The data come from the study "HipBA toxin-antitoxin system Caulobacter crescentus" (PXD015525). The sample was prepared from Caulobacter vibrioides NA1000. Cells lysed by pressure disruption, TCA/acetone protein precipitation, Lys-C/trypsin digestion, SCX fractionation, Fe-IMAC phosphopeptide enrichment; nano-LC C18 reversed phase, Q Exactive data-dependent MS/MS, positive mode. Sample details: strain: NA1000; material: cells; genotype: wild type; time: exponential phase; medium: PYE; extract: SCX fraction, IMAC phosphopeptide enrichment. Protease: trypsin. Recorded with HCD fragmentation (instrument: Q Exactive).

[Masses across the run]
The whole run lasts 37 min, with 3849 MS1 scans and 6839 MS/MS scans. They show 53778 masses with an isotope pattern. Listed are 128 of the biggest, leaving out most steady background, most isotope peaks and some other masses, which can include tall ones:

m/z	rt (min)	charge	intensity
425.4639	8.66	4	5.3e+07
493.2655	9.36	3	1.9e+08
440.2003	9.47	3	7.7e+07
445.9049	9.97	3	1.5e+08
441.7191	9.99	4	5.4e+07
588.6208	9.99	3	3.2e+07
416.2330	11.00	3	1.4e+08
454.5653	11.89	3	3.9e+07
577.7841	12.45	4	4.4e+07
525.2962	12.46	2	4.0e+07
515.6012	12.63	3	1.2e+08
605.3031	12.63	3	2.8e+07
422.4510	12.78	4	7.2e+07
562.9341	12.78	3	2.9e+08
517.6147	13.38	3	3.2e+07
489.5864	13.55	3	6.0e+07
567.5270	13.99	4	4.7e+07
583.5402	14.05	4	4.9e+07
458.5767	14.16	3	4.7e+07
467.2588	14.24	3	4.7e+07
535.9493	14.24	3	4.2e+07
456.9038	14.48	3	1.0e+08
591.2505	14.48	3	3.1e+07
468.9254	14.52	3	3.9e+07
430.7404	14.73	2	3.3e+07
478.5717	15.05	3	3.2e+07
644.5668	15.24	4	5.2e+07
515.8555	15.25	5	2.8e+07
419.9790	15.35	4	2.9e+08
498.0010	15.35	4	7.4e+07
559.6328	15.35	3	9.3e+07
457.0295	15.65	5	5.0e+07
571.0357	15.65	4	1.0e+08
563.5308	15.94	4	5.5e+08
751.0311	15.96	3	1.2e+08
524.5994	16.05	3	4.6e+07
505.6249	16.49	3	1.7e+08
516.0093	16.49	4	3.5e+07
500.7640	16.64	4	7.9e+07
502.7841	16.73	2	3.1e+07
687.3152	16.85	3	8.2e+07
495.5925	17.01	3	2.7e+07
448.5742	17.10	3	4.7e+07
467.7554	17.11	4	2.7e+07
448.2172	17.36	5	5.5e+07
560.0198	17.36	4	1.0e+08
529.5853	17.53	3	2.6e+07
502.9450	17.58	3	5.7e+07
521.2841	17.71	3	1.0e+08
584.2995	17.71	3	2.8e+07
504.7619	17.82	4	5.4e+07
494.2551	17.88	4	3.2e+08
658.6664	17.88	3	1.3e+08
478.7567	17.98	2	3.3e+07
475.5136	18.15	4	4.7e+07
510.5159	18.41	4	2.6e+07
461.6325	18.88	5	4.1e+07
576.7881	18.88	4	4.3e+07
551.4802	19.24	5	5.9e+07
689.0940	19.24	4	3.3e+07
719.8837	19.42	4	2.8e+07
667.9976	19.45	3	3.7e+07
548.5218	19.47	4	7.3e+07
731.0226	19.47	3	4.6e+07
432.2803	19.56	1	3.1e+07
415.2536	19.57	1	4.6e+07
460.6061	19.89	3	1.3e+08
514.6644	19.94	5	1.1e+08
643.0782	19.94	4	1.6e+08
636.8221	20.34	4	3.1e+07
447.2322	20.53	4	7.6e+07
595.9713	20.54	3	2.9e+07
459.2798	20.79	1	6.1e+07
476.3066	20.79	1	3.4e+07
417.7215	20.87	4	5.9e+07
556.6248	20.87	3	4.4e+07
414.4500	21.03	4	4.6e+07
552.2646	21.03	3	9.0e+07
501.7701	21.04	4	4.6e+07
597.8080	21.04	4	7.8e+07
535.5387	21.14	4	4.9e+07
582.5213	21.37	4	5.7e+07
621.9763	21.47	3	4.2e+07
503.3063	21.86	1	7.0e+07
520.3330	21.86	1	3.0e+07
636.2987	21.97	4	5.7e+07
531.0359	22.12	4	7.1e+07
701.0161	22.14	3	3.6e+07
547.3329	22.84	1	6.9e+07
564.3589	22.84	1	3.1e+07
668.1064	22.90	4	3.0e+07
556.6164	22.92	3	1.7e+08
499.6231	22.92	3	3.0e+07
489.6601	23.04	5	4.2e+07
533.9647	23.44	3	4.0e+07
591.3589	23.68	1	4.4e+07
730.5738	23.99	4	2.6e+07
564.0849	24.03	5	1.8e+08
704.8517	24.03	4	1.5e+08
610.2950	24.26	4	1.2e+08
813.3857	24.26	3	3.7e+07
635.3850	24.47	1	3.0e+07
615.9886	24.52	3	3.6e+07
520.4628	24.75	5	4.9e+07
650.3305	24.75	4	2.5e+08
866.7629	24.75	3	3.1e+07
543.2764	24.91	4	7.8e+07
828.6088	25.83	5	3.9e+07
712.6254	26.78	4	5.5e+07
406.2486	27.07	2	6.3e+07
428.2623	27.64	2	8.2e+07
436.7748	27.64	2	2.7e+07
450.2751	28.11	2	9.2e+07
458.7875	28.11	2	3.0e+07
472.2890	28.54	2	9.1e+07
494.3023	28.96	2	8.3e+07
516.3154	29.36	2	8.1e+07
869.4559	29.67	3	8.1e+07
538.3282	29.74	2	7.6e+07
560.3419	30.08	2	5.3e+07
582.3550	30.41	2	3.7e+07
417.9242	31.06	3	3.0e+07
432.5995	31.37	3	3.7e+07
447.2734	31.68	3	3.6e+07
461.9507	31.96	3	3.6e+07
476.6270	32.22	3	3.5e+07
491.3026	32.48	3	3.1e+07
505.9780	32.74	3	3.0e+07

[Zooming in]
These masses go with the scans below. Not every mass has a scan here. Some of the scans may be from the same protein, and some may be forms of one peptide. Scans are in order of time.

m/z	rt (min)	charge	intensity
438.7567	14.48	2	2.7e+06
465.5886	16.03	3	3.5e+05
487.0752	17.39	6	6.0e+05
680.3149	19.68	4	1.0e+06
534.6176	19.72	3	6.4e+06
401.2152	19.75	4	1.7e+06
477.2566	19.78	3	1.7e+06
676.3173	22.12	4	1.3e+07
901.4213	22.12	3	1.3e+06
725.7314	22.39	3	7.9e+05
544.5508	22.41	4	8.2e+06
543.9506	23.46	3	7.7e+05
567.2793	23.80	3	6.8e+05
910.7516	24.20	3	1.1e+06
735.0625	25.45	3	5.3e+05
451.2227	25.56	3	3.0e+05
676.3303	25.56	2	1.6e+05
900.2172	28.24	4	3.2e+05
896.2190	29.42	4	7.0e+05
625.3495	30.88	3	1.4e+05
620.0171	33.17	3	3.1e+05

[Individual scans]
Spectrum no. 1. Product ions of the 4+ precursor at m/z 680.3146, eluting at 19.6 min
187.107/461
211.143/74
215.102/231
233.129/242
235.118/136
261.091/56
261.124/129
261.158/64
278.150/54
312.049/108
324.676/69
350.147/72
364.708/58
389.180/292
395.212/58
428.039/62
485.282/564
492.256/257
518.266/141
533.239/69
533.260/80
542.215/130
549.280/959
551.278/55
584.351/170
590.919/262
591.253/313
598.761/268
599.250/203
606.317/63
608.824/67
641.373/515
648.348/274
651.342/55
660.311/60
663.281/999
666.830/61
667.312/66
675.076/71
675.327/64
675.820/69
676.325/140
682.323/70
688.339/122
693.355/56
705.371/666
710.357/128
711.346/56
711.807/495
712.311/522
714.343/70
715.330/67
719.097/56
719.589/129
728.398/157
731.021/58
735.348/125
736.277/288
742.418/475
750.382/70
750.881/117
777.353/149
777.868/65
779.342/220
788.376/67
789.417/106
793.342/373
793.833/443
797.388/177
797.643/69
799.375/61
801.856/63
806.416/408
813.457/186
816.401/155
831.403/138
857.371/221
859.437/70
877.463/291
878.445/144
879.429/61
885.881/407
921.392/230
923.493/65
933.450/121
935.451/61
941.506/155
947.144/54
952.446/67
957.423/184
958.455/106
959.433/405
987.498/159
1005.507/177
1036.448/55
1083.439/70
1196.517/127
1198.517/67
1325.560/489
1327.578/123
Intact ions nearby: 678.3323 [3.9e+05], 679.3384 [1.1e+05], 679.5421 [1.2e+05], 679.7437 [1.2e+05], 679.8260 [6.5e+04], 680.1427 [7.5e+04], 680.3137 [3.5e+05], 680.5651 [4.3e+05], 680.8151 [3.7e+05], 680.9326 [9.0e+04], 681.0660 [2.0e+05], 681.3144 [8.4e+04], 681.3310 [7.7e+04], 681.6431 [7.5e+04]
Putative peptide: MESHNHPSYIEPYQGAATGVGGIM(ox)R [99%]
From: Phosphoribosylformylglycinamidine synthase subunit PurL (purL, Q9A5F0)
Annotation: 233.129 -> internal PY-CO, 235.118 -> internal HP, 261.091 -> b2, 261.124 -> internal PY, 324.676 -> y6(2+), 389.180 -> internal PYQ, 485.282 -> y5-CH4SO, 492.256 -> y4, 542.215 -> b9(2+), 549.280 -> y5, 584.351 -> y6-CH4SO, 590.919 -> b15(3+), 591.253 -> b15(3+) iso1, 598.761 -> b10(2+), 641.373 -> y7-CH4SO, 648.348 -> y6, 663.281 -> b11(2+), 675.820 -> p-H2O(4+), 688.339 -> y7-NH3, 705.371 -> y7, 711.807 -> b12(2+), 712.311 -> b12(2+) iso1, 736.277 -> b6, 742.418 -> y8-CH4SO, 793.342 -> b13(2+), 806.416 -> y8, 813.457 -> y9-CH4SO, 857.371 -> b14(2+), 859.437 -> y9-H2O, 877.463 -> y9, 885.881 -> b15(2+), 921.392 -> b16(2+), 987.498 -> y11-H2O, 1005.507 -> y11, 1083.439 -> b9, 1196.517 -> b10, 1325.560 -> b11

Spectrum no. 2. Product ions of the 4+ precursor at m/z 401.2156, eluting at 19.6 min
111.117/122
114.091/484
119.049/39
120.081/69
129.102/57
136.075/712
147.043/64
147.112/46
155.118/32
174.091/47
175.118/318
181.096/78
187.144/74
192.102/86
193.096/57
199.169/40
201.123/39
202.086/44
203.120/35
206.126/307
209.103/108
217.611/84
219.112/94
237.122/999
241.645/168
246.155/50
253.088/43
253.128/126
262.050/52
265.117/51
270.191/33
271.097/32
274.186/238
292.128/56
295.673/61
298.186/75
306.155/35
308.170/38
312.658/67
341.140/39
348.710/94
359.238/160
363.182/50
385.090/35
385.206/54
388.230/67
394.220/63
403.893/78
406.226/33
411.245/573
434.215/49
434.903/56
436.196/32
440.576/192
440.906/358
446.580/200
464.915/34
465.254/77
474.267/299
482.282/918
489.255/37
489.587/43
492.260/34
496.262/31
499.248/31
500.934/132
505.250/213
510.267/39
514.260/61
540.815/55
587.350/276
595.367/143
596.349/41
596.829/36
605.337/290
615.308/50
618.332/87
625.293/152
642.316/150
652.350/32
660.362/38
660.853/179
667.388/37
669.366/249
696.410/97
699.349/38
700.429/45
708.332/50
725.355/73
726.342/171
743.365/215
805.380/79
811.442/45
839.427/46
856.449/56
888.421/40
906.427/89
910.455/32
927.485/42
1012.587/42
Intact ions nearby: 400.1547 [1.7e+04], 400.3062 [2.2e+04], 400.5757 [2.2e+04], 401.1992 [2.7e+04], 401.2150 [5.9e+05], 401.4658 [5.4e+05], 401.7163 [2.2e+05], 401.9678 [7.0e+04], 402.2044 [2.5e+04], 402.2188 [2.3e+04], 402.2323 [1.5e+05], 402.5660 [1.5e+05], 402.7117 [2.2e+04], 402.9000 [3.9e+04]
Putative peptide: TYQERLDTLAHVR [99%]
From: Biotin synthase (bioB, B8H640)
Annotation: 136.075 -> imm(Y), 175.118 -> y1, 206.126 -> y3(2+), 209.103 -> internal AH, 237.122 -> a2, 241.645 -> y4(2+), 265.117 -> b2, 270.191 -> internal RL, 274.186 -> y2, 292.128 -> internal YQ, 298.186 -> y5(2+), 308.170 -> internal AHV, 348.710 -> y6(2+), 394.220 -> y3-NH3, 403.893 -> y10(3+), 406.226 -> y7(2+), 411.245 -> y3, 446.580 -> y11(3+), 465.254 -> y4-NH3, 482.282 -> y4, 500.934 -> y12(3+), 514.260 -> internal ERLD, 540.815 -> y9(2+), 595.367 -> y5, 596.829 -> y10-NH3(2+), 605.337 -> y10(2+), 660.362 -> y11-H2O(2+), 660.853 -> y11-NH3(2+), 669.366 -> y11(2+), 696.410 -> y6, 811.442 -> y7, 888.421 -> b7-H2O, 906.427 -> b7

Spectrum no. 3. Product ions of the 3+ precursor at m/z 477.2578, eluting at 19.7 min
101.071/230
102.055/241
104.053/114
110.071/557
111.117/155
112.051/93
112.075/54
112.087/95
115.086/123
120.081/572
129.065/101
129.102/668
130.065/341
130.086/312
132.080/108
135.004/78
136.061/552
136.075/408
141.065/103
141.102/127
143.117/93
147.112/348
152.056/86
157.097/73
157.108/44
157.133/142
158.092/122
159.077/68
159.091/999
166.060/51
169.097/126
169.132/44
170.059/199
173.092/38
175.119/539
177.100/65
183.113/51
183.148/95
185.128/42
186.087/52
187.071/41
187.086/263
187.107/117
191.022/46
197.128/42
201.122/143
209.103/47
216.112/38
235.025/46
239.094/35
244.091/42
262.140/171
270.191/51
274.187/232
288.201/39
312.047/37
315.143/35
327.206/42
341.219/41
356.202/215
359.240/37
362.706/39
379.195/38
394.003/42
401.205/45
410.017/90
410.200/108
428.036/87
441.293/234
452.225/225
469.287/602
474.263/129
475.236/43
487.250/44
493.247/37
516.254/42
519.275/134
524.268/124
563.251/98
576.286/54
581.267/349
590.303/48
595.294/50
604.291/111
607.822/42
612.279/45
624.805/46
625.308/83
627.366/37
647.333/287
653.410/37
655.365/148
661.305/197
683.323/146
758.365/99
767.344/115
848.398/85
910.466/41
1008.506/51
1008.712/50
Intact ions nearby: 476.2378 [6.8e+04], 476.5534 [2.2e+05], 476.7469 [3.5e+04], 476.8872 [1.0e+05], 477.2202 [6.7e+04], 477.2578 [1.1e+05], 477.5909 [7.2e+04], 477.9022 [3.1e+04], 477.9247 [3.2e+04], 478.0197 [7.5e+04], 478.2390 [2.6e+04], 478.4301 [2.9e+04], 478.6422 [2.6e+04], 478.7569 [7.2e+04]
Putative peptide: RGAAIWQGAGSIDK [99%]
From: Uncharacterized protein (CCNA_02219, A0A0H3C9A3)
Annotation: 101.071 -> imm(Q), 112.087 -> imm(R-NH3), 129.102 -> y1-H2O, 130.086 -> y1-NH3, 147.112 -> y1, 159.091 -> imm(W), 186.087 -> internal GAG, 262.140 -> y2, 356.202 -> b4, 379.195 -> y8-H2O(2+), 441.293 -> a5, 469.287 -> b5, 519.275 -> y5, 627.366 -> a6, 647.333 -> y7, 655.365 -> b6, 758.365 -> y8-NH3
Likely co-fragmented peptide: GFRNEGWENYR (3+, m/z 476.55): 175.119 -> y1, 452.225 -> y3, 475.236 -> b4, 581.267 -> y4, 661.305 -> b6, 767.344 -> y5

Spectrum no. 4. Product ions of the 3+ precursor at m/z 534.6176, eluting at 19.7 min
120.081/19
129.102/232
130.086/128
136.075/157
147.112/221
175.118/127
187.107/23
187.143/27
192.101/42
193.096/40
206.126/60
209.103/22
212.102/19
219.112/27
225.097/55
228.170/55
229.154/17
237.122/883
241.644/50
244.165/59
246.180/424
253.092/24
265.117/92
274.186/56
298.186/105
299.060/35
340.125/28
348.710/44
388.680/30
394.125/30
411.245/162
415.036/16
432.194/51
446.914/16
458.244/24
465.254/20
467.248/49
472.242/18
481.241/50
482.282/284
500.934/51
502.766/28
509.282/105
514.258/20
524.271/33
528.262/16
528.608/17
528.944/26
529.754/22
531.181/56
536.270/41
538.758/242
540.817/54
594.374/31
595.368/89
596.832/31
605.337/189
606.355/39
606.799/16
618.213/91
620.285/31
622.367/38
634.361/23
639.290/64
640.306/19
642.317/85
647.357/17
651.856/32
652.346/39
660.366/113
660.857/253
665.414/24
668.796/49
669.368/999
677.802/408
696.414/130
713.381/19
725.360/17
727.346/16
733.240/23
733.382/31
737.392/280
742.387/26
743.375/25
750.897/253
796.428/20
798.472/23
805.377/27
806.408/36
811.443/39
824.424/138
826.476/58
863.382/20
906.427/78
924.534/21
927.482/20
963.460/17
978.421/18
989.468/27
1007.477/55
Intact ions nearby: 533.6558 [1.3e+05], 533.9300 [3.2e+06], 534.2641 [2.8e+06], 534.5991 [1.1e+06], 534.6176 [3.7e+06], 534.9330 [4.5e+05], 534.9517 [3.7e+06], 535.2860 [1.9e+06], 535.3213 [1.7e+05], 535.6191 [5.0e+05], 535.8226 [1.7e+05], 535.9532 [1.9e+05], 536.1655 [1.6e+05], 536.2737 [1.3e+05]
Same neutral mass as scan 2, in a different charge state and at about the same time. Recurring here: scan 2's y5(2+), y6, y6(2+), y7, y9(2+), y10(2+), y11(2+) and y12(3+).
Putative peptide: TYQERLDTLAHVR [99%]
From: Biotin synthase (bioB, B8H640)
Annotation: 136.075 -> imm(Y), 175.118 -> y1, 206.126 -> y3(2+), 209.103 -> internal AH, 237.122 -> a2, 241.644 -> y4(2+), 265.117 -> b2, 274.186 -> y2, 298.186 -> y5(2+), 348.710 -> y6(2+), 411.245 -> y3, 465.254 -> y4-NH3, 482.282 -> y4, 500.934 -> y12(3+), 514.258 -> internal ERLD, 528.608 -> p-H2O(3+), 528.944 -> p-NH3(3+), 540.817 -> y9(2+), 595.368 -> y5, 605.337 -> y10(2+), 660.366 -> y11-H2O(2+), 660.857 -> y11-NH3(2+), 669.368 -> y11(2+), 696.414 -> y6, 742.387 -> y12-NH3(2+), 750.897 -> y12(2+), 811.443 -> y7, 906.427 -> b7, 989.468 -> b8-H2O, 1007.477 -> b8

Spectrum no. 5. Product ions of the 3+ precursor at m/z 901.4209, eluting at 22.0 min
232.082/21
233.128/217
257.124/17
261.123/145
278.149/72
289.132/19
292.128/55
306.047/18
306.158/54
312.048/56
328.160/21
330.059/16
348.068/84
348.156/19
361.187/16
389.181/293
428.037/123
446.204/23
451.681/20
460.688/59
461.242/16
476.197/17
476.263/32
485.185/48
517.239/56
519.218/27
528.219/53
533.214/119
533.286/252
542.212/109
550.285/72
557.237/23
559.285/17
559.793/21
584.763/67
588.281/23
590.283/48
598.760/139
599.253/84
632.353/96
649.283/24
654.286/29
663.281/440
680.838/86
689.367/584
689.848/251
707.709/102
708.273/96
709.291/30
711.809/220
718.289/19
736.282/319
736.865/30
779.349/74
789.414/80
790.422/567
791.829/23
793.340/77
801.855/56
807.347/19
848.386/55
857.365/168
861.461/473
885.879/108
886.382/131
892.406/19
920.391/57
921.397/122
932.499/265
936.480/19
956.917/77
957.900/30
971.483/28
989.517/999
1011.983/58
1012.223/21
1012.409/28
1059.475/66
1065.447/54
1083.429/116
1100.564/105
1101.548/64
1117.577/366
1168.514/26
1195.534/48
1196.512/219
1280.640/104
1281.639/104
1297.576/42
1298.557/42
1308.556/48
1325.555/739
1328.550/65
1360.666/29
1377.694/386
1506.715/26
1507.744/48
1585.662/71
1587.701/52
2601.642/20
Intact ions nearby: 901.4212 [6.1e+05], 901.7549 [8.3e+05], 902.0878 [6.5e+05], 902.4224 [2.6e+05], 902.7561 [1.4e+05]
Compared with scan 1, the neutral mass is about 15.99 Da lighter. The peaks in common include that scan's b10(2+), b11, b11(2+), b12(2+), b13(2+), b14(2+), b15(2+) and b16(2+). Shifted by that mass: that scan's y4 to 476.263, y5 to 533.286, y6 to 632.353, y8 to 790.422, y9 to 861.461.
Putative peptide: MESHNHPSYIEPYQGAATGVGGIMR [99%]
From: Phosphoribosylformylglycinamidine synthase subunit PurL (purL, Q9A5F0)
Annotation: 233.128 -> internal PY-CO, 257.124 -> internal QGA, 261.123 -> internal PY, 289.132 -> y2-NH3, 292.128 -> internal YQ, 306.158 -> y2, 328.160 -> internal QGAA, 348.156 -> internal PSY, 389.181 -> internal PYQ, 446.204 -> internal PYQG, 451.681 -> b8-H2O(2+), 460.688 -> b8(2+), 461.242 -> internal PSYI, 476.197 -> internal SHNH, 476.263 -> y4, 485.185 -> b4, 517.239 -> internal PYQGA, 533.214 -> b9-H2O(2+), 533.286 -> y5, 550.285 -> y12-H2O(2+), 588.281 -> internal PYQGAA, 590.283 -> internal PSYIE, 598.760 -> b10(2+), 632.353 -> y6, 663.281 -> b11(2+), 680.838 -> y14-NH3(2+), 711.809 -> b12(2+), 736.282 -> b6, 790.422 -> y8, 793.340 -> b13(2+), 857.365 -> b14(2+), 861.461 -> y9, 885.879 -> b15(2+), 886.382 -> b15(2+) iso1, 921.397 -> b16(2+), 932.499 -> y10, 956.917 -> b17(2+), 989.517 -> y11, 1083.429 -> b9, 1117.577 -> y12, 1168.514 -> a10, 1196.512 -> b10, 1280.640 -> y13, 1281.639 -> y13 iso1, 1325.555 -> b11, 1360.666 -> y14-NH3, 1377.694 -> y14, 1585.662 -> b13

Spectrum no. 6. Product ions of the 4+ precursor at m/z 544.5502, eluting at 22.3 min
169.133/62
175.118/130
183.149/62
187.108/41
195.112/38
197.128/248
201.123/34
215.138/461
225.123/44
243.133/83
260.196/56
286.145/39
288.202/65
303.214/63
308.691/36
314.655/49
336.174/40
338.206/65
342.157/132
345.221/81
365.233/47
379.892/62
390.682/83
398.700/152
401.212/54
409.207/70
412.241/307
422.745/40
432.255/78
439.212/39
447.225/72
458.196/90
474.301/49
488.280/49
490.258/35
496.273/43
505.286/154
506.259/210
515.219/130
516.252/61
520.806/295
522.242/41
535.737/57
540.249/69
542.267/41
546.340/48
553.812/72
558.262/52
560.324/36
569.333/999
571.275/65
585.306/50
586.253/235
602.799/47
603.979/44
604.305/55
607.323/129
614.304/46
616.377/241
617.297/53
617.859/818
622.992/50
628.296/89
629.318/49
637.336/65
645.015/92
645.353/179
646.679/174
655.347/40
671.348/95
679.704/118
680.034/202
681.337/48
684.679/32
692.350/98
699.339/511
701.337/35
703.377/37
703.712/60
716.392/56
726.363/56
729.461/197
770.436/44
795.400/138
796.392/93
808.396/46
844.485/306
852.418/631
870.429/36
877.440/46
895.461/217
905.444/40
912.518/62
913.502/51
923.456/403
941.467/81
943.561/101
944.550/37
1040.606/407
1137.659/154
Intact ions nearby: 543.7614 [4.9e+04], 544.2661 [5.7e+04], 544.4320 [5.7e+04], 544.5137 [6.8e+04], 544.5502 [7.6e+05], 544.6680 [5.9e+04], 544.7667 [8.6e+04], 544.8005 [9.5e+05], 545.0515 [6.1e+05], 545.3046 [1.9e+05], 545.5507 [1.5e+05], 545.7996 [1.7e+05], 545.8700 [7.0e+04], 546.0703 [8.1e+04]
Putative peptide: EILGREDGAPPPVDLALERK [99%]
From: Phosphoribosylformylglycinamidine synthase subunit PurL (purL, Q9A5F0)
Annotation: 169.133 -> internal PV-CO, 195.112 -> internal PP, 197.128 -> internal PV, 215.138 -> a2, 225.123 -> b2-H2O, 243.133 -> b2, 303.214 -> y2, 308.691 -> y5(2+), 338.206 -> b3-H2O, 365.233 -> y6(2+), 379.892 -> y10(3+), 409.207 -> internal PPVD, 412.241 -> y11(3+), 422.745 -> y7(2+), 432.255 -> y3, 458.196 -> internal GRED, 496.273 -> internal PVDLA, 506.259 -> internal PPPVD, 520.806 -> y9(2+), 560.324 -> y10-H2O(2+), 569.333 -> b5, 607.323 -> y17(3+), 616.377 -> y5, 617.859 -> y11(2+), 645.015 -> y18(3+), 645.353 -> y18(3+) iso1, 729.461 -> y6, 795.400 -> b7-H2O, 844.485 -> y7, 852.418 -> b8-H2O, 870.429 -> b8, 923.456 -> b9-H2O, 941.467 -> b9, 943.561 -> y8, 1040.606 -> y9, 1137.659 -> y10

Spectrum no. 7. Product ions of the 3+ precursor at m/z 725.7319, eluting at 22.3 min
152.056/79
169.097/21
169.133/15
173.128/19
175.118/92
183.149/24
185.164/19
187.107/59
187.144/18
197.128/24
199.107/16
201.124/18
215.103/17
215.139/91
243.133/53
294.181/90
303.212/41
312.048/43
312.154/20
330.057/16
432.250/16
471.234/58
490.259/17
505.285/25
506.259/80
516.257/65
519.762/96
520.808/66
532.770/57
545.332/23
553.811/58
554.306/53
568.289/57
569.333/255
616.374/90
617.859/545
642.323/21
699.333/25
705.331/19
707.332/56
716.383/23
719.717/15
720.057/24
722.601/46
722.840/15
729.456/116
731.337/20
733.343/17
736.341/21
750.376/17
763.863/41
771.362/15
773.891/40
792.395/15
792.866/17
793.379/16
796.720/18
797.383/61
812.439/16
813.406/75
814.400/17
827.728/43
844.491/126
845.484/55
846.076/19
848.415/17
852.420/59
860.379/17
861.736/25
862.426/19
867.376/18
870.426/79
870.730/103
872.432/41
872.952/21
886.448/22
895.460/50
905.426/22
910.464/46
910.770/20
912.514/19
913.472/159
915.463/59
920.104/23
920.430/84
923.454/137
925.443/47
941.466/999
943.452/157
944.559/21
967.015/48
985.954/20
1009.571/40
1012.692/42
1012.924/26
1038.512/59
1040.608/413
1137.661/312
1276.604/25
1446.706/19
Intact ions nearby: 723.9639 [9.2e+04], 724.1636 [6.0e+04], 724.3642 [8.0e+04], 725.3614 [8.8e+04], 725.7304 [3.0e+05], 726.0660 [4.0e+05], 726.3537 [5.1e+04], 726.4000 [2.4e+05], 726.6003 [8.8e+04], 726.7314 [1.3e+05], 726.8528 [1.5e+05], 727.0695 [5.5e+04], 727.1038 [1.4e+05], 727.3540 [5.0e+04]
The same neutral mass as scan 6, at another charge and at about the same time. Shared peaks include scan 6's y3, y5, y6, y7, y9, y9(2+), y10 and y11(2+).
Putative peptide: EILGREDGAPPPVDLALERK [99%]
From: Phosphoribosylformylglycinamidine synthase subunit PurL (purL, Q9A5F0)
Annotation: 169.097 -> internal AP, 169.133 -> internal PV-CO, 187.107 -> internal VD-CO, 197.128 -> internal PV, 215.103 -> internal VD, 215.139 -> a2, 243.133 -> b2, 294.181 -> internal PPV, 303.212 -> y2, 312.154 -> internal PVD, 432.250 -> y3, 471.234 -> b9(2+), 506.259 -> internal PPPVD, 519.762 -> b10(2+), 520.808 -> y9(2+), 545.332 -> y4, 568.289 -> b11(2+), 569.333 -> b5, 616.374 -> y5, 617.859 -> y11(2+), 719.717 -> p-H2O(3+), 720.057 -> p-NH3(3+), 729.456 -> y6, 813.406 -> b7, 844.491 -> y7, 852.420 -> b8-H2O, 870.426 -> b8, 872.952 -> y16-H2O(2+), 910.464 -> y17(2+), 913.472 -> a9, 923.454 -> b9-H2O, 941.466 -> b9, 967.015 -> y18(2+), 1038.512 -> b10, 1040.608 -> y9, 1137.661 -> y10, 1446.706 -> b14

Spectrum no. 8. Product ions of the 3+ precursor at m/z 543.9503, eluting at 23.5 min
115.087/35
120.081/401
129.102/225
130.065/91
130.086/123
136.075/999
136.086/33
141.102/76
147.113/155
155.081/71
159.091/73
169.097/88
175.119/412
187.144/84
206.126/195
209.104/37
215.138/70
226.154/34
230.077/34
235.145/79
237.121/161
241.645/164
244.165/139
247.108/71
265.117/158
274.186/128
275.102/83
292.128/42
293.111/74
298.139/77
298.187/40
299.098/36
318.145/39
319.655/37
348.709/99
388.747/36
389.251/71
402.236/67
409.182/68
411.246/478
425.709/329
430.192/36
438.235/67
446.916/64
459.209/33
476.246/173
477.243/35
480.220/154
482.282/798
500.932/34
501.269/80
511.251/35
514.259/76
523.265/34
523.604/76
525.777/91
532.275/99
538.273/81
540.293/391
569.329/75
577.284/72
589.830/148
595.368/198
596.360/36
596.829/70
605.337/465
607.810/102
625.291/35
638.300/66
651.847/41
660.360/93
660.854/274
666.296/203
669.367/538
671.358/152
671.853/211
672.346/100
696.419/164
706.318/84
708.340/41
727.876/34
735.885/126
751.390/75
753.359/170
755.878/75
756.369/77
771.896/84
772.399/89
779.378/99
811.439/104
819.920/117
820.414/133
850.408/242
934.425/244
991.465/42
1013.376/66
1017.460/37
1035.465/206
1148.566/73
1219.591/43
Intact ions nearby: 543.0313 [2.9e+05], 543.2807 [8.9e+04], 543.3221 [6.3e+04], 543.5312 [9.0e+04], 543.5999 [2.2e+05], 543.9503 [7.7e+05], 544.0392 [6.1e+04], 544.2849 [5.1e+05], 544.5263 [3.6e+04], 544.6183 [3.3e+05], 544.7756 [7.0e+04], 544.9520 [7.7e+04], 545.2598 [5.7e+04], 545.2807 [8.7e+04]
Relative to scan 2, this peptide measures about 28.00 Da heavier. Shared peaks include scan 2's y5, y5(2+), y6, y6(2+), y7, y10(2+), y11(2+) and y12(3+). Shifted by that mass: scan 2's b2 to 293.111, b7 to 934.425.
Putative peptide: (fo)-TYQERLDTLAHVR [85%]
From: Biotin synthase (bioB, B8H640)
Annotation: 136.075 -> imm(Y), 175.119 -> y1, 187.144 -> internal TL-CO, 206.126 -> y3(2+), 209.104 -> internal AH, 215.138 -> internal TL, 241.645 -> y4(2+), 265.117 -> a2, 274.186 -> y2, 275.102 -> b2-H2O, 292.128 -> internal YQ, 293.111 -> b2, 298.187 -> y5(2+), 348.709 -> y6(2+), 411.246 -> y3, 459.209 -> b7-NH3(2+), 482.282 -> y4, 500.932 -> y12(3+), 514.259 -> internal ERLD, 538.273 -> p-NH3(3+), 595.368 -> y5, 596.829 -> y10-NH3(2+), 605.337 -> y10(2+), 660.360 -> y11-H2O(2+), 660.854 -> y11-NH3(2+), 669.367 -> y11(2+), 696.419 -> y6, 706.318 -> b5, 811.439 -> y7, 934.425 -> b7, 1017.460 -> b8-H2O, 1035.465 -> b8, 1148.566 -> b9, 1219.591 -> b10

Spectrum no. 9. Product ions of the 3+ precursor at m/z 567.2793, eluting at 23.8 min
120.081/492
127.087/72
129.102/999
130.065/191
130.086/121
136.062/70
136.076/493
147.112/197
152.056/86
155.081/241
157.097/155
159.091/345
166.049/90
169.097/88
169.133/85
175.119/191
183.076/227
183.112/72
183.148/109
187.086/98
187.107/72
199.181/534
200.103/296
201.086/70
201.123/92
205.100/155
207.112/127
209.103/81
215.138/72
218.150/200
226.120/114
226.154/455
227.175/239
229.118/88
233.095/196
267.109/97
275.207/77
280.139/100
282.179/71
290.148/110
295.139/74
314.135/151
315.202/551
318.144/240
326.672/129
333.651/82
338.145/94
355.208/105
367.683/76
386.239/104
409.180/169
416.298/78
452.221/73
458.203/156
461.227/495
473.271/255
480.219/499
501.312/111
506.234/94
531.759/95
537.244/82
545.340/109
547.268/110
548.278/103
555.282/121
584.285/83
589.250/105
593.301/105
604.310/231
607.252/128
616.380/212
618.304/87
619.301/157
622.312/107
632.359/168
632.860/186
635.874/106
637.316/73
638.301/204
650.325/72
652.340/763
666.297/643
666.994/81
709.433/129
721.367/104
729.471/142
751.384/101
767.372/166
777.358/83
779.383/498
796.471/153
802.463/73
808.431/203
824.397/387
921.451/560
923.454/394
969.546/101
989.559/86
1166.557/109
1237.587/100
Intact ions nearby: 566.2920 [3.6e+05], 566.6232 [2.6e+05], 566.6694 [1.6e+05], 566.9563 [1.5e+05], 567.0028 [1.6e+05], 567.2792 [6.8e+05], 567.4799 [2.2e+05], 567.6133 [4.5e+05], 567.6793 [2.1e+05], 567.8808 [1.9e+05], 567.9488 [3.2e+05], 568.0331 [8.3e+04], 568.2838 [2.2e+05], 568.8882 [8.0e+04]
Putative peptide: AAHEAWLPGYMSAPKA [99%]
From: Phosphoribosylformylglycinamidine synthase subunit PurL (purL, Q9A5F0)
Annotation: 136.076 -> imm(Y), 159.091 -> imm(W), 201.123 -> y2-NH3, 218.150 -> y2, 280.139 -> b3, 315.202 -> y3, 318.144 -> internal PGY, 333.651 -> b6(2+), 338.145 -> internal AHE, 386.239 -> y4, 409.180 -> b4, 452.221 -> y9-H2O(2+), 461.227 -> y9(2+), 473.271 -> y5, 480.219 -> b5, 604.310 -> y6, 607.252 -> internal PGYMSA, 637.316 -> y12-H2O(2+), 638.301 -> a6, 666.297 -> b6, 751.384 -> a7, 767.372 -> y7, 779.383 -> b7, 824.397 -> y8, 921.451 -> y9

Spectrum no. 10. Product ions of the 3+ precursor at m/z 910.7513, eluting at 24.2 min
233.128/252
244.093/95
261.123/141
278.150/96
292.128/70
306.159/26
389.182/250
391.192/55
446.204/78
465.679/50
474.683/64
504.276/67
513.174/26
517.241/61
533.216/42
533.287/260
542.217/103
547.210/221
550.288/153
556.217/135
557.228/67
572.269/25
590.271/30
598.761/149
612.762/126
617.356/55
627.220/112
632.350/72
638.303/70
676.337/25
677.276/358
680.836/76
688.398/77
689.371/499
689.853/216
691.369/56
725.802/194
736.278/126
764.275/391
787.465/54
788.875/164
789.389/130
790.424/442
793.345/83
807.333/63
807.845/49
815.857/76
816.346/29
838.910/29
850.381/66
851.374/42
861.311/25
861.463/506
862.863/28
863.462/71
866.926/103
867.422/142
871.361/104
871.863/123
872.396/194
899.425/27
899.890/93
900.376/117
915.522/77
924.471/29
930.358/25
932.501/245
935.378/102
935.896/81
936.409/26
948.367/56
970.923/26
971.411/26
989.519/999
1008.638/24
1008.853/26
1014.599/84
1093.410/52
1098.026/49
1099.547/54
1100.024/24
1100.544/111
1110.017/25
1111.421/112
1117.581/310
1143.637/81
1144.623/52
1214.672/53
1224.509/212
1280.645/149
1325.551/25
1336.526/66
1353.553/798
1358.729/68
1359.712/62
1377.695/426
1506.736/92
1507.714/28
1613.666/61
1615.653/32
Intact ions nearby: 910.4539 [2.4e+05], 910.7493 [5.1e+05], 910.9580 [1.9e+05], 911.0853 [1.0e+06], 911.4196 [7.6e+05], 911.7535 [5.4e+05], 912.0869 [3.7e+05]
Compared with scan 5, this peptide measures about 27.99 Da heavier. Recurring here: that scan's y6, y8, y9, y10, y11, y12, y13 and y14. Shifted by that mass, divided by the ion's charge: that scan's b4 to 513.174, b6 to 764.275, b8(2+) to 474.683, b9 to 1111.421, b10 to 1224.509.
Putative peptide: (fo)-MESHNHPSYIEPYQGAATGVGGIMR [80%]
From: Phosphoribosylformylglycinamidine synthase subunit PurL (purL, Q9A5F0), if the peptide is right
Annotation: 233.128 -> internal PY-CO, 261.123 -> internal PY, 292.128 -> internal YQ, 306.159 -> y2, 389.182 -> internal PYQ, 446.204 -> internal PYQG, 465.679 -> b8-H2O(2+), 474.683 -> b8(2+), 513.174 -> b4, 517.241 -> internal PYQGA, 533.287 -> y5, 547.210 -> b9-H2O(2+), 550.288 -> y12-H2O(2+), 556.217 -> b9(2+), 612.762 -> b10(2+), 627.220 -> b5, 632.350 -> y6, 677.276 -> b11(2+), 680.836 -> y14-NH3(2+), 689.371 -> y7, 725.802 -> b12(2+), 736.278 -> a6, 764.275 -> b6, 790.424 -> y8, 807.333 -> b13(2+), 861.463 -> y9, 862.863 -> b14-NH3(2+), 871.361 -> b14(2+), 871.863 -> b14(2+) iso1, 899.890 -> b15(2+), 930.358 -> b8-H2O, 932.501 -> y10, 948.367 -> b8, 970.923 -> b17(2+), 989.519 -> y11, 1093.410 -> b9-H2O, 1099.547 -> y12-H2O, 1100.544 -> y12-NH3, 1111.421 -> b9, 1117.581 -> y12, 1224.509 -> b10, 1280.645 -> y13, 1325.551 -> a11, 1336.526 -> b11-NH3, 1353.553 -> b11, 1377.695 -> y14, 1506.736 -> y15, 1613.666 -> b13

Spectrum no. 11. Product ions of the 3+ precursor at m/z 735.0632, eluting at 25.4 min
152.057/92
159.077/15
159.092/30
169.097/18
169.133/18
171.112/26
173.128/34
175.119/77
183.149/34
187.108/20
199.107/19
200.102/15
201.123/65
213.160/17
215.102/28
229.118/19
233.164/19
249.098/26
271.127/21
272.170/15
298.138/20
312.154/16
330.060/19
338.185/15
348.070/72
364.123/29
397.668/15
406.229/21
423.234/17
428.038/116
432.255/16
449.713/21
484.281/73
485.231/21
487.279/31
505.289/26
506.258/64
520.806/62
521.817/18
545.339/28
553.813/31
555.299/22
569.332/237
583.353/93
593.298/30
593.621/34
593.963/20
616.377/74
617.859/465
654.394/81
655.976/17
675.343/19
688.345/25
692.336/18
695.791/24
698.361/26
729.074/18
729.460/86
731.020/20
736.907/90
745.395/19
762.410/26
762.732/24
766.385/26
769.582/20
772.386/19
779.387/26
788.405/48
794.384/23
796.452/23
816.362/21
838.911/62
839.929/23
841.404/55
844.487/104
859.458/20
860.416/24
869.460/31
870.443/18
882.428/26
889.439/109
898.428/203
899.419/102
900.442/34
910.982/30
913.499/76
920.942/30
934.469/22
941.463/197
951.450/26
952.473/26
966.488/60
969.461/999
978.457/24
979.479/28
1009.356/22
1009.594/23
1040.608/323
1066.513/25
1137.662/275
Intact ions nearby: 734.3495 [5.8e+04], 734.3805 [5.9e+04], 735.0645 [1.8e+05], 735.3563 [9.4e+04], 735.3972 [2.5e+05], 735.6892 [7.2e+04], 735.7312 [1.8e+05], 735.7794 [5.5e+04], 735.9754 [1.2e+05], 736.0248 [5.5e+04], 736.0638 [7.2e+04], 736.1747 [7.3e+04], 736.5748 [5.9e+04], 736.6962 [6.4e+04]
Against scan 7, the neutral mass is about 27.99 Da heavier. The peaks in common include that scan's y4, y5, y6, y7, y9, y9(2+), y10 and y11(2+). Moved by the same mass, divided by the ion's charge: that scan's b2 to 271.127, b7 to 841.404, b8 to 898.428, b9 to 969.461, b9(2+) to 485.231.
Putative peptide: (fo)-EILGREDGAPPPVDLALERK [80%]
From: Phosphoribosylformylglycinamidine synthase subunit PurL (purL, Q9A5F0), if the peptide is right
Annotation: 169.097 -> internal AP, 171.112 -> internal LG, 187.108 -> internal VD-CO, 201.123 -> internal DL-CO, 215.102 -> internal VD, 229.118 -> internal DL, 271.127 -> b2, 312.154 -> internal PVD, 432.255 -> y3, 449.713 -> b8(2+), 485.231 -> b9(2+), 506.258 -> internal PPPVD, 520.806 -> y9(2+), 545.339 -> y4, 569.332 -> y10(2+), 616.377 -> y5, 617.859 -> y11(2+), 729.460 -> y6, 841.404 -> b7, 844.487 -> y7, 898.428 -> b8, 941.463 -> a9, 951.450 -> b9-H2O, 969.461 -> b9, 1040.608 -> y9, 1066.513 -> b10, 1137.662 -> y10

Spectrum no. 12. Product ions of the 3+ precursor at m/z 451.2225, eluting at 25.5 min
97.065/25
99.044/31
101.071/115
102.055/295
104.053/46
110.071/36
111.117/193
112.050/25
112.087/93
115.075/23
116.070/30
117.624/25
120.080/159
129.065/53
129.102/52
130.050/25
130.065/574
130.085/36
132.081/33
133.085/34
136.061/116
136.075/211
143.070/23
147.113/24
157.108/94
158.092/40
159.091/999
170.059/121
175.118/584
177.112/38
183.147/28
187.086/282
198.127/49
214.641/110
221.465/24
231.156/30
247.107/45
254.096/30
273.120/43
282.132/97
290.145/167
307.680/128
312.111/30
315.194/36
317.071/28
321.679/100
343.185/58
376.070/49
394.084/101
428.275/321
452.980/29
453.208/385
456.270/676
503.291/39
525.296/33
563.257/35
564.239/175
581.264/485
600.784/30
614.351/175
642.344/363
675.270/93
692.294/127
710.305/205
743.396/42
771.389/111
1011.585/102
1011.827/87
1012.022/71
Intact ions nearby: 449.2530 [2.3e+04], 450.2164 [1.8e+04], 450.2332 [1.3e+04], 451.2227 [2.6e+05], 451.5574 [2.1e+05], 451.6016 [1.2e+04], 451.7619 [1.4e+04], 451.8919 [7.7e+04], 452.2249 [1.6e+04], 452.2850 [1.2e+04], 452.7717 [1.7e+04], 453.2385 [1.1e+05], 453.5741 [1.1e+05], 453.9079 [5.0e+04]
Putative peptide: RWLWEQYDR [99%]
From: Phosphoribosylformylglycinamidine synthase subunit PurL (purL, Q9A5F0)
Annotation: 101.071 -> imm(Q), 102.055 -> imm(E), 112.087 -> imm(R-NH3), 136.075 -> imm(Y), 157.108 -> y1-H2O, 158.092 -> y1-NH3, 159.091 -> imm(W), 175.118 -> y1, 273.120 -> y2-NH3, 282.132 -> y4-H2O(2+), 290.145 -> y2, 315.194 -> a2, 321.679 -> b4(2+), 343.185 -> b2, 428.275 -> a3, 453.208 -> y3, 456.270 -> b3, 563.257 -> y4-H2O, 564.239 -> y4-NH3, 581.264 -> y4, 614.351 -> a4, 642.344 -> b4, 692.294 -> y5-H2O, 710.305 -> y5, 743.396 -> a5, 771.389 -> b5

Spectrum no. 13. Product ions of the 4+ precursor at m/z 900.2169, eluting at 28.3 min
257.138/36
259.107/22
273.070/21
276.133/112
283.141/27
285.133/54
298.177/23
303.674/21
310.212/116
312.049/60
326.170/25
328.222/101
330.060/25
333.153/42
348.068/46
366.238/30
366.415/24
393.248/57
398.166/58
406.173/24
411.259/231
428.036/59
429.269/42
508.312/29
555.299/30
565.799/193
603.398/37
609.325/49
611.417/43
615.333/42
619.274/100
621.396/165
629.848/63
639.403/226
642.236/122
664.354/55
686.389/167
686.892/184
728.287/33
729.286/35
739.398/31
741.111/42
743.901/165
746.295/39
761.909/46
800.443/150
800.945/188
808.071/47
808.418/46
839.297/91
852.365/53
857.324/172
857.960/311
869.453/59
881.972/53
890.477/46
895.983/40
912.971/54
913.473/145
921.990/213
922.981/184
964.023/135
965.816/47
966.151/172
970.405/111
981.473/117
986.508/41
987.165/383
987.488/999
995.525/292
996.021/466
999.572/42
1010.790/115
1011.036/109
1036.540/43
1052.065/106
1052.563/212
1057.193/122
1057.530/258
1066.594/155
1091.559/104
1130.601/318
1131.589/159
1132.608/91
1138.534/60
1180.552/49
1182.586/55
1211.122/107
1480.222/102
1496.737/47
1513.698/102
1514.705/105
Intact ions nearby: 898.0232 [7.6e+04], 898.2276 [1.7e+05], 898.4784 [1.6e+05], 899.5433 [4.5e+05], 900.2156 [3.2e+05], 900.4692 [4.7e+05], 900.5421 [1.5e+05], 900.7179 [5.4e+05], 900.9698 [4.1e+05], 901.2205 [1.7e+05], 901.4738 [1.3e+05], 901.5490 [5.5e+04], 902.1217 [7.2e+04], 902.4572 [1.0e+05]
Putative peptide: LLTTPLPGQDEDSQLFQDLDLKPM(ox)GGAVRVEAK [90%]
From: Biotin synthase (bioB, B8H640)
Annotation: 283.141 -> internal PGQ, 310.212 -> b3-H2O, 328.222 -> b3, 398.166 -> internal PGQD, 411.259 -> b4-H2O, 429.269 -> b4, 508.312 -> b5-H2O, 565.799 -> y11(2+), 621.396 -> b6-H2O, 629.848 -> y12(2+), 639.403 -> b6, 642.236 -> internal PGQDED, 686.389 -> y13(2+), 686.892 -> y13(2+) iso1, 743.901 -> y14(2+), 800.443 -> y15(2+), 800.945 -> y15(2+) iso1, 857.960 -> y16(2+), 912.971 -> y17-H2O(2+), 913.473 -> y17-NH3(2+), 921.990 -> y17(2+), 986.508 -> y18-H2O(2+), 995.525 -> y18(2+), 996.021 -> y18(2+) iso1, 1052.065 -> y19(2+), 1052.563 -> y19(2+) iso1, 1057.193 -> y29(3+), 1057.530 -> y29(3+) iso1, 1066.594 -> y11-CH4SO, 1130.601 -> y11, 1480.222 -> y27(2+)

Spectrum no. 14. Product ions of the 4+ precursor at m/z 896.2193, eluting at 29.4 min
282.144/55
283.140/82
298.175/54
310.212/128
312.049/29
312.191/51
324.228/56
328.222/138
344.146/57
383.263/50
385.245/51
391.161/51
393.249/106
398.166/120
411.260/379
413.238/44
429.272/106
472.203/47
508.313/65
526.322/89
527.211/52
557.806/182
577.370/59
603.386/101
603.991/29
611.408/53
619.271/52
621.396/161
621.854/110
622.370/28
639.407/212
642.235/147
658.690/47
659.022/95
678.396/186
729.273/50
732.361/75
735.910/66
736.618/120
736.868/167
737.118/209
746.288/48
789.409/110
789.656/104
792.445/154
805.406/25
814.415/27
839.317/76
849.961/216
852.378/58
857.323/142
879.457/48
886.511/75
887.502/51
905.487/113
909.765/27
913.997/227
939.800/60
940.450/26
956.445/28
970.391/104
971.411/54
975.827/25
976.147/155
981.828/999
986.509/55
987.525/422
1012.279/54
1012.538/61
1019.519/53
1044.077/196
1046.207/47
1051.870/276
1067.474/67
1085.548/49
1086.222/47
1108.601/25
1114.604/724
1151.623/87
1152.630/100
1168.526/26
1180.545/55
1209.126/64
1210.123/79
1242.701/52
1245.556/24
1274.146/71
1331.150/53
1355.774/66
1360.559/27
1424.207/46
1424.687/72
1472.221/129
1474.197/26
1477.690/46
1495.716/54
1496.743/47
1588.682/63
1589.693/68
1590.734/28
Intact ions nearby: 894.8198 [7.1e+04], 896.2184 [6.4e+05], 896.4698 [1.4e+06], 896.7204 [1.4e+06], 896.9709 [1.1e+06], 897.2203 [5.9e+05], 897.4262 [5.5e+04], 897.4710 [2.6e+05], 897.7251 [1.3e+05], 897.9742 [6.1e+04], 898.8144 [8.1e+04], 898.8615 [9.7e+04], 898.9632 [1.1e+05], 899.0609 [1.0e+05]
Compared with scan 13, this peptide measures about 15.99 Da lighter. Recurring here: scan 13's b3, b4 and b6. Shifted by that mass, divided by the ion's charge: that scan's y11 to 1114.604, y11(2+) to 557.806, y12(2+) to 621.854, y13(2+) to 678.396, y14(2+) to 735.910.
Putative peptide: LLTTPLPGQDEDSQLFQDLDLKPMGGAVRVEAK [99%]
From: Biotin synthase (bioB, B8H640)
Annotation: 283.140 -> internal PGQ, 310.212 -> b3-H2O, 312.191 -> internal TPL, 328.222 -> b3, 344.146 -> internal DLD, 391.161 -> internal FQD, 398.166 -> internal PGQD, 411.260 -> b4-H2O, 413.238 -> internal LTTP, 429.272 -> b4, 472.203 -> internal QDLD, 508.313 -> b5-H2O, 526.322 -> b5, 527.211 -> internal PGQDE, 557.806 -> y11(2+), 611.408 -> a6, 621.396 -> b6-H2O, 621.854 -> y12(2+), 639.407 -> b6, 642.235 -> internal PGQDED, 658.690 -> y18(3+), 659.022 -> y18(3+) iso1, 678.396 -> y13(2+), 735.910 -> y14(2+), 792.445 -> y15(2+), 814.415 -> y30(4+), 849.961 -> y16(2+), 886.511 -> y9, 905.487 -> y17-NH3(2+), 913.997 -> y17(2+), 981.828 -> y27(3+), 987.525 -> y18(2+), 1019.519 -> y28(3+), 1044.077 -> y19(2+), 1046.207 -> b29(3+), 1051.870 -> y29(3+), 1085.548 -> y30(3+), 1114.604 -> y11, 1151.623 -> y21(2+), 1209.126 -> y22(2+), 1242.701 -> y12, 1274.146 -> b23-H2O(2+), 1331.150 -> y24(2+), 1355.774 -> y13, 1472.221 -> y27(2+), 1495.716 -> b14

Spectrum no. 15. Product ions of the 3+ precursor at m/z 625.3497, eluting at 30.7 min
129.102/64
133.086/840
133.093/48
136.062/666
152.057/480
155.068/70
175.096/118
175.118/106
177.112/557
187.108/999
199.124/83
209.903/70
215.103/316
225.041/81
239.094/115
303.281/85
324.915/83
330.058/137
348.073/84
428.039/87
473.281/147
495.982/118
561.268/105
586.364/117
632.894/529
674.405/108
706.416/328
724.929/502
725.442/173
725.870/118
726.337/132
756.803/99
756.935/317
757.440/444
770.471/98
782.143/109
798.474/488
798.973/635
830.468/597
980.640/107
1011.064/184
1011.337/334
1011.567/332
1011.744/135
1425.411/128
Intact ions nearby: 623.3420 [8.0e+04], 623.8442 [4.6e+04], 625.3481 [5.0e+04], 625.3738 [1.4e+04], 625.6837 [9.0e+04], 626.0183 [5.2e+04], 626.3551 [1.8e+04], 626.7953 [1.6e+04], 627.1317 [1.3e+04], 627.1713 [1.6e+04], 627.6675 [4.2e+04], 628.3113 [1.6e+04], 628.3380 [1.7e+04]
Putative peptide: DVFTM(ox)GARPIALLNALR [99%]
From: Phosphoribosylformylglycinamidine synthase subunit PurL (purL, Q9A5F0)
Annotation: 175.118 -> y1, 187.108 -> a2, 215.103 -> b2, 473.281 -> y4, 586.364 -> y5, 632.894 -> y12(2+), 706.416 -> y13(2+), 756.935 -> y14(2+), 757.440 -> y14(2+) iso1, 798.474 -> y15-CH4SO(2+), 798.973 -> y15-CH4SO(2+) iso1, 830.468 -> y15(2+)

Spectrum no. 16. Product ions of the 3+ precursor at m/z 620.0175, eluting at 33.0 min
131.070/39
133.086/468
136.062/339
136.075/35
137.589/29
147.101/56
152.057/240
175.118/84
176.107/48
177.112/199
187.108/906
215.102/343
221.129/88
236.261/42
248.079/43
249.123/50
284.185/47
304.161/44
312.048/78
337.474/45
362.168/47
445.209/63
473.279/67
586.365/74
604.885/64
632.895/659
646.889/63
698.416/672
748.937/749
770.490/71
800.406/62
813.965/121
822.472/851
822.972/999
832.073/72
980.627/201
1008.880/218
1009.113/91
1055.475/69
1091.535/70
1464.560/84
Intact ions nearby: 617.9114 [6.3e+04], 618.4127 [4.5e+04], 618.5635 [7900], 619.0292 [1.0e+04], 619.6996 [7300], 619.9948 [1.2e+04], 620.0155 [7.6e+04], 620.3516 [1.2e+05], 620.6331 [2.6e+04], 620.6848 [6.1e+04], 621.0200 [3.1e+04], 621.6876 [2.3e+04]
Compared with scan 15, this peptide measures about 16.00 Da lighter. The peaks in common include scan 15's b2, y1, y4, y5 and y12(2+). Moved by the same mass, divided by the ion's charge: that scan's y13(2+) to 698.416, y14(2+) to 748.937, y15(2+) to 822.472.
Putative peptide: DVFTMGARPIALLNALR [99%]
From: Phosphoribosylformylglycinamidine synthase subunit PurL (purL, Q9A5F0)
Annotation: 175.118 -> y1, 187.108 -> a2, 215.102 -> b2, 221.129 -> internal FT-CO, 249.123 -> internal FT, 362.168 -> b3, 445.209 -> b4-H2O, 473.279 -> y4, 586.365 -> y5, 632.895 -> y12(2+), 698.416 -> y13(2+), 748.937 -> y14(2+), 770.490 -> y7, 813.965 -> y15-NH3(2+), 822.472 -> y15(2+), 822.972 -> y15(2+) iso1, 980.627 -> y9

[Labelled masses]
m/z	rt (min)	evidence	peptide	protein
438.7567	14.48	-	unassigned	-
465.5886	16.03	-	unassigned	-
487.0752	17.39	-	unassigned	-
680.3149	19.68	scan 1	MESHNHPSYIEPYQGAATGVGGIM(ox)R	purL
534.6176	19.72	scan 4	TYQERLDTLAHVR	bioB
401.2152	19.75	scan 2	TYQERLDTLAHVR	bioB
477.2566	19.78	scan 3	RGAAIWQGAGSIDK	Uncharacterized protein (A0A0H3C9A3)
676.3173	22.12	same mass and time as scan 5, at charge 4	MESHNHPSYIEPYQGAATGVGGIMR	purL
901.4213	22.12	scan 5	MESHNHPSYIEPYQGAATGVGGIMR	purL
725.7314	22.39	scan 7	EILGREDGAPPPVDLALERK	purL
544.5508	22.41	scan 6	EILGREDGAPPPVDLALERK	purL
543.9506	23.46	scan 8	(fo)-TYQERLDTLAHVR	bioB
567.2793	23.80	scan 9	AAHEAWLPGYMSAPKA	purL
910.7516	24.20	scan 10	(fo)-MESHNHPSYIEPYQGAATGVGGIMR (uncertain)	purL, if the peptide is right
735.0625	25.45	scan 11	(fo)-EILGREDGAPPPVDLALERK (uncertain)	purL, if the peptide is right
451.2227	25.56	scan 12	RWLWEQYDR	purL
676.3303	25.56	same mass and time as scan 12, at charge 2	RWLWEQYDR	purL
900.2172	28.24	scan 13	LLTTPLPGQDEDSQLFQDLDLKPM(ox)GGAVRVEAK	bioB
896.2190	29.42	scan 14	LLTTPLPGQDEDSQLFQDLDLKPMGGAVRVEAK	bioB
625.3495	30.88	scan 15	DVFTM(ox)GARPIALLNALR	purL
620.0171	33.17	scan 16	DVFTMGARPIALLNALR	purL

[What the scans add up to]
- Scans 1, 5, 6, 7, 9, 12, 15 and 16: 5 peptides of Phosphoribosylformylglycinamidine synthase subunit PurL (purL, Q9A5F0). These scans cover residues 95-136, 420-428, 596-615 and 724-739 of its 739 residues. Scans 10 and 11 may belong here too.
- Scans 2, 4, 8, 13 and 14: 2 peptides of Biotin synthase (bioB, B8H640). These scans cover residues 174-186 and 300-332 of its 341 residues.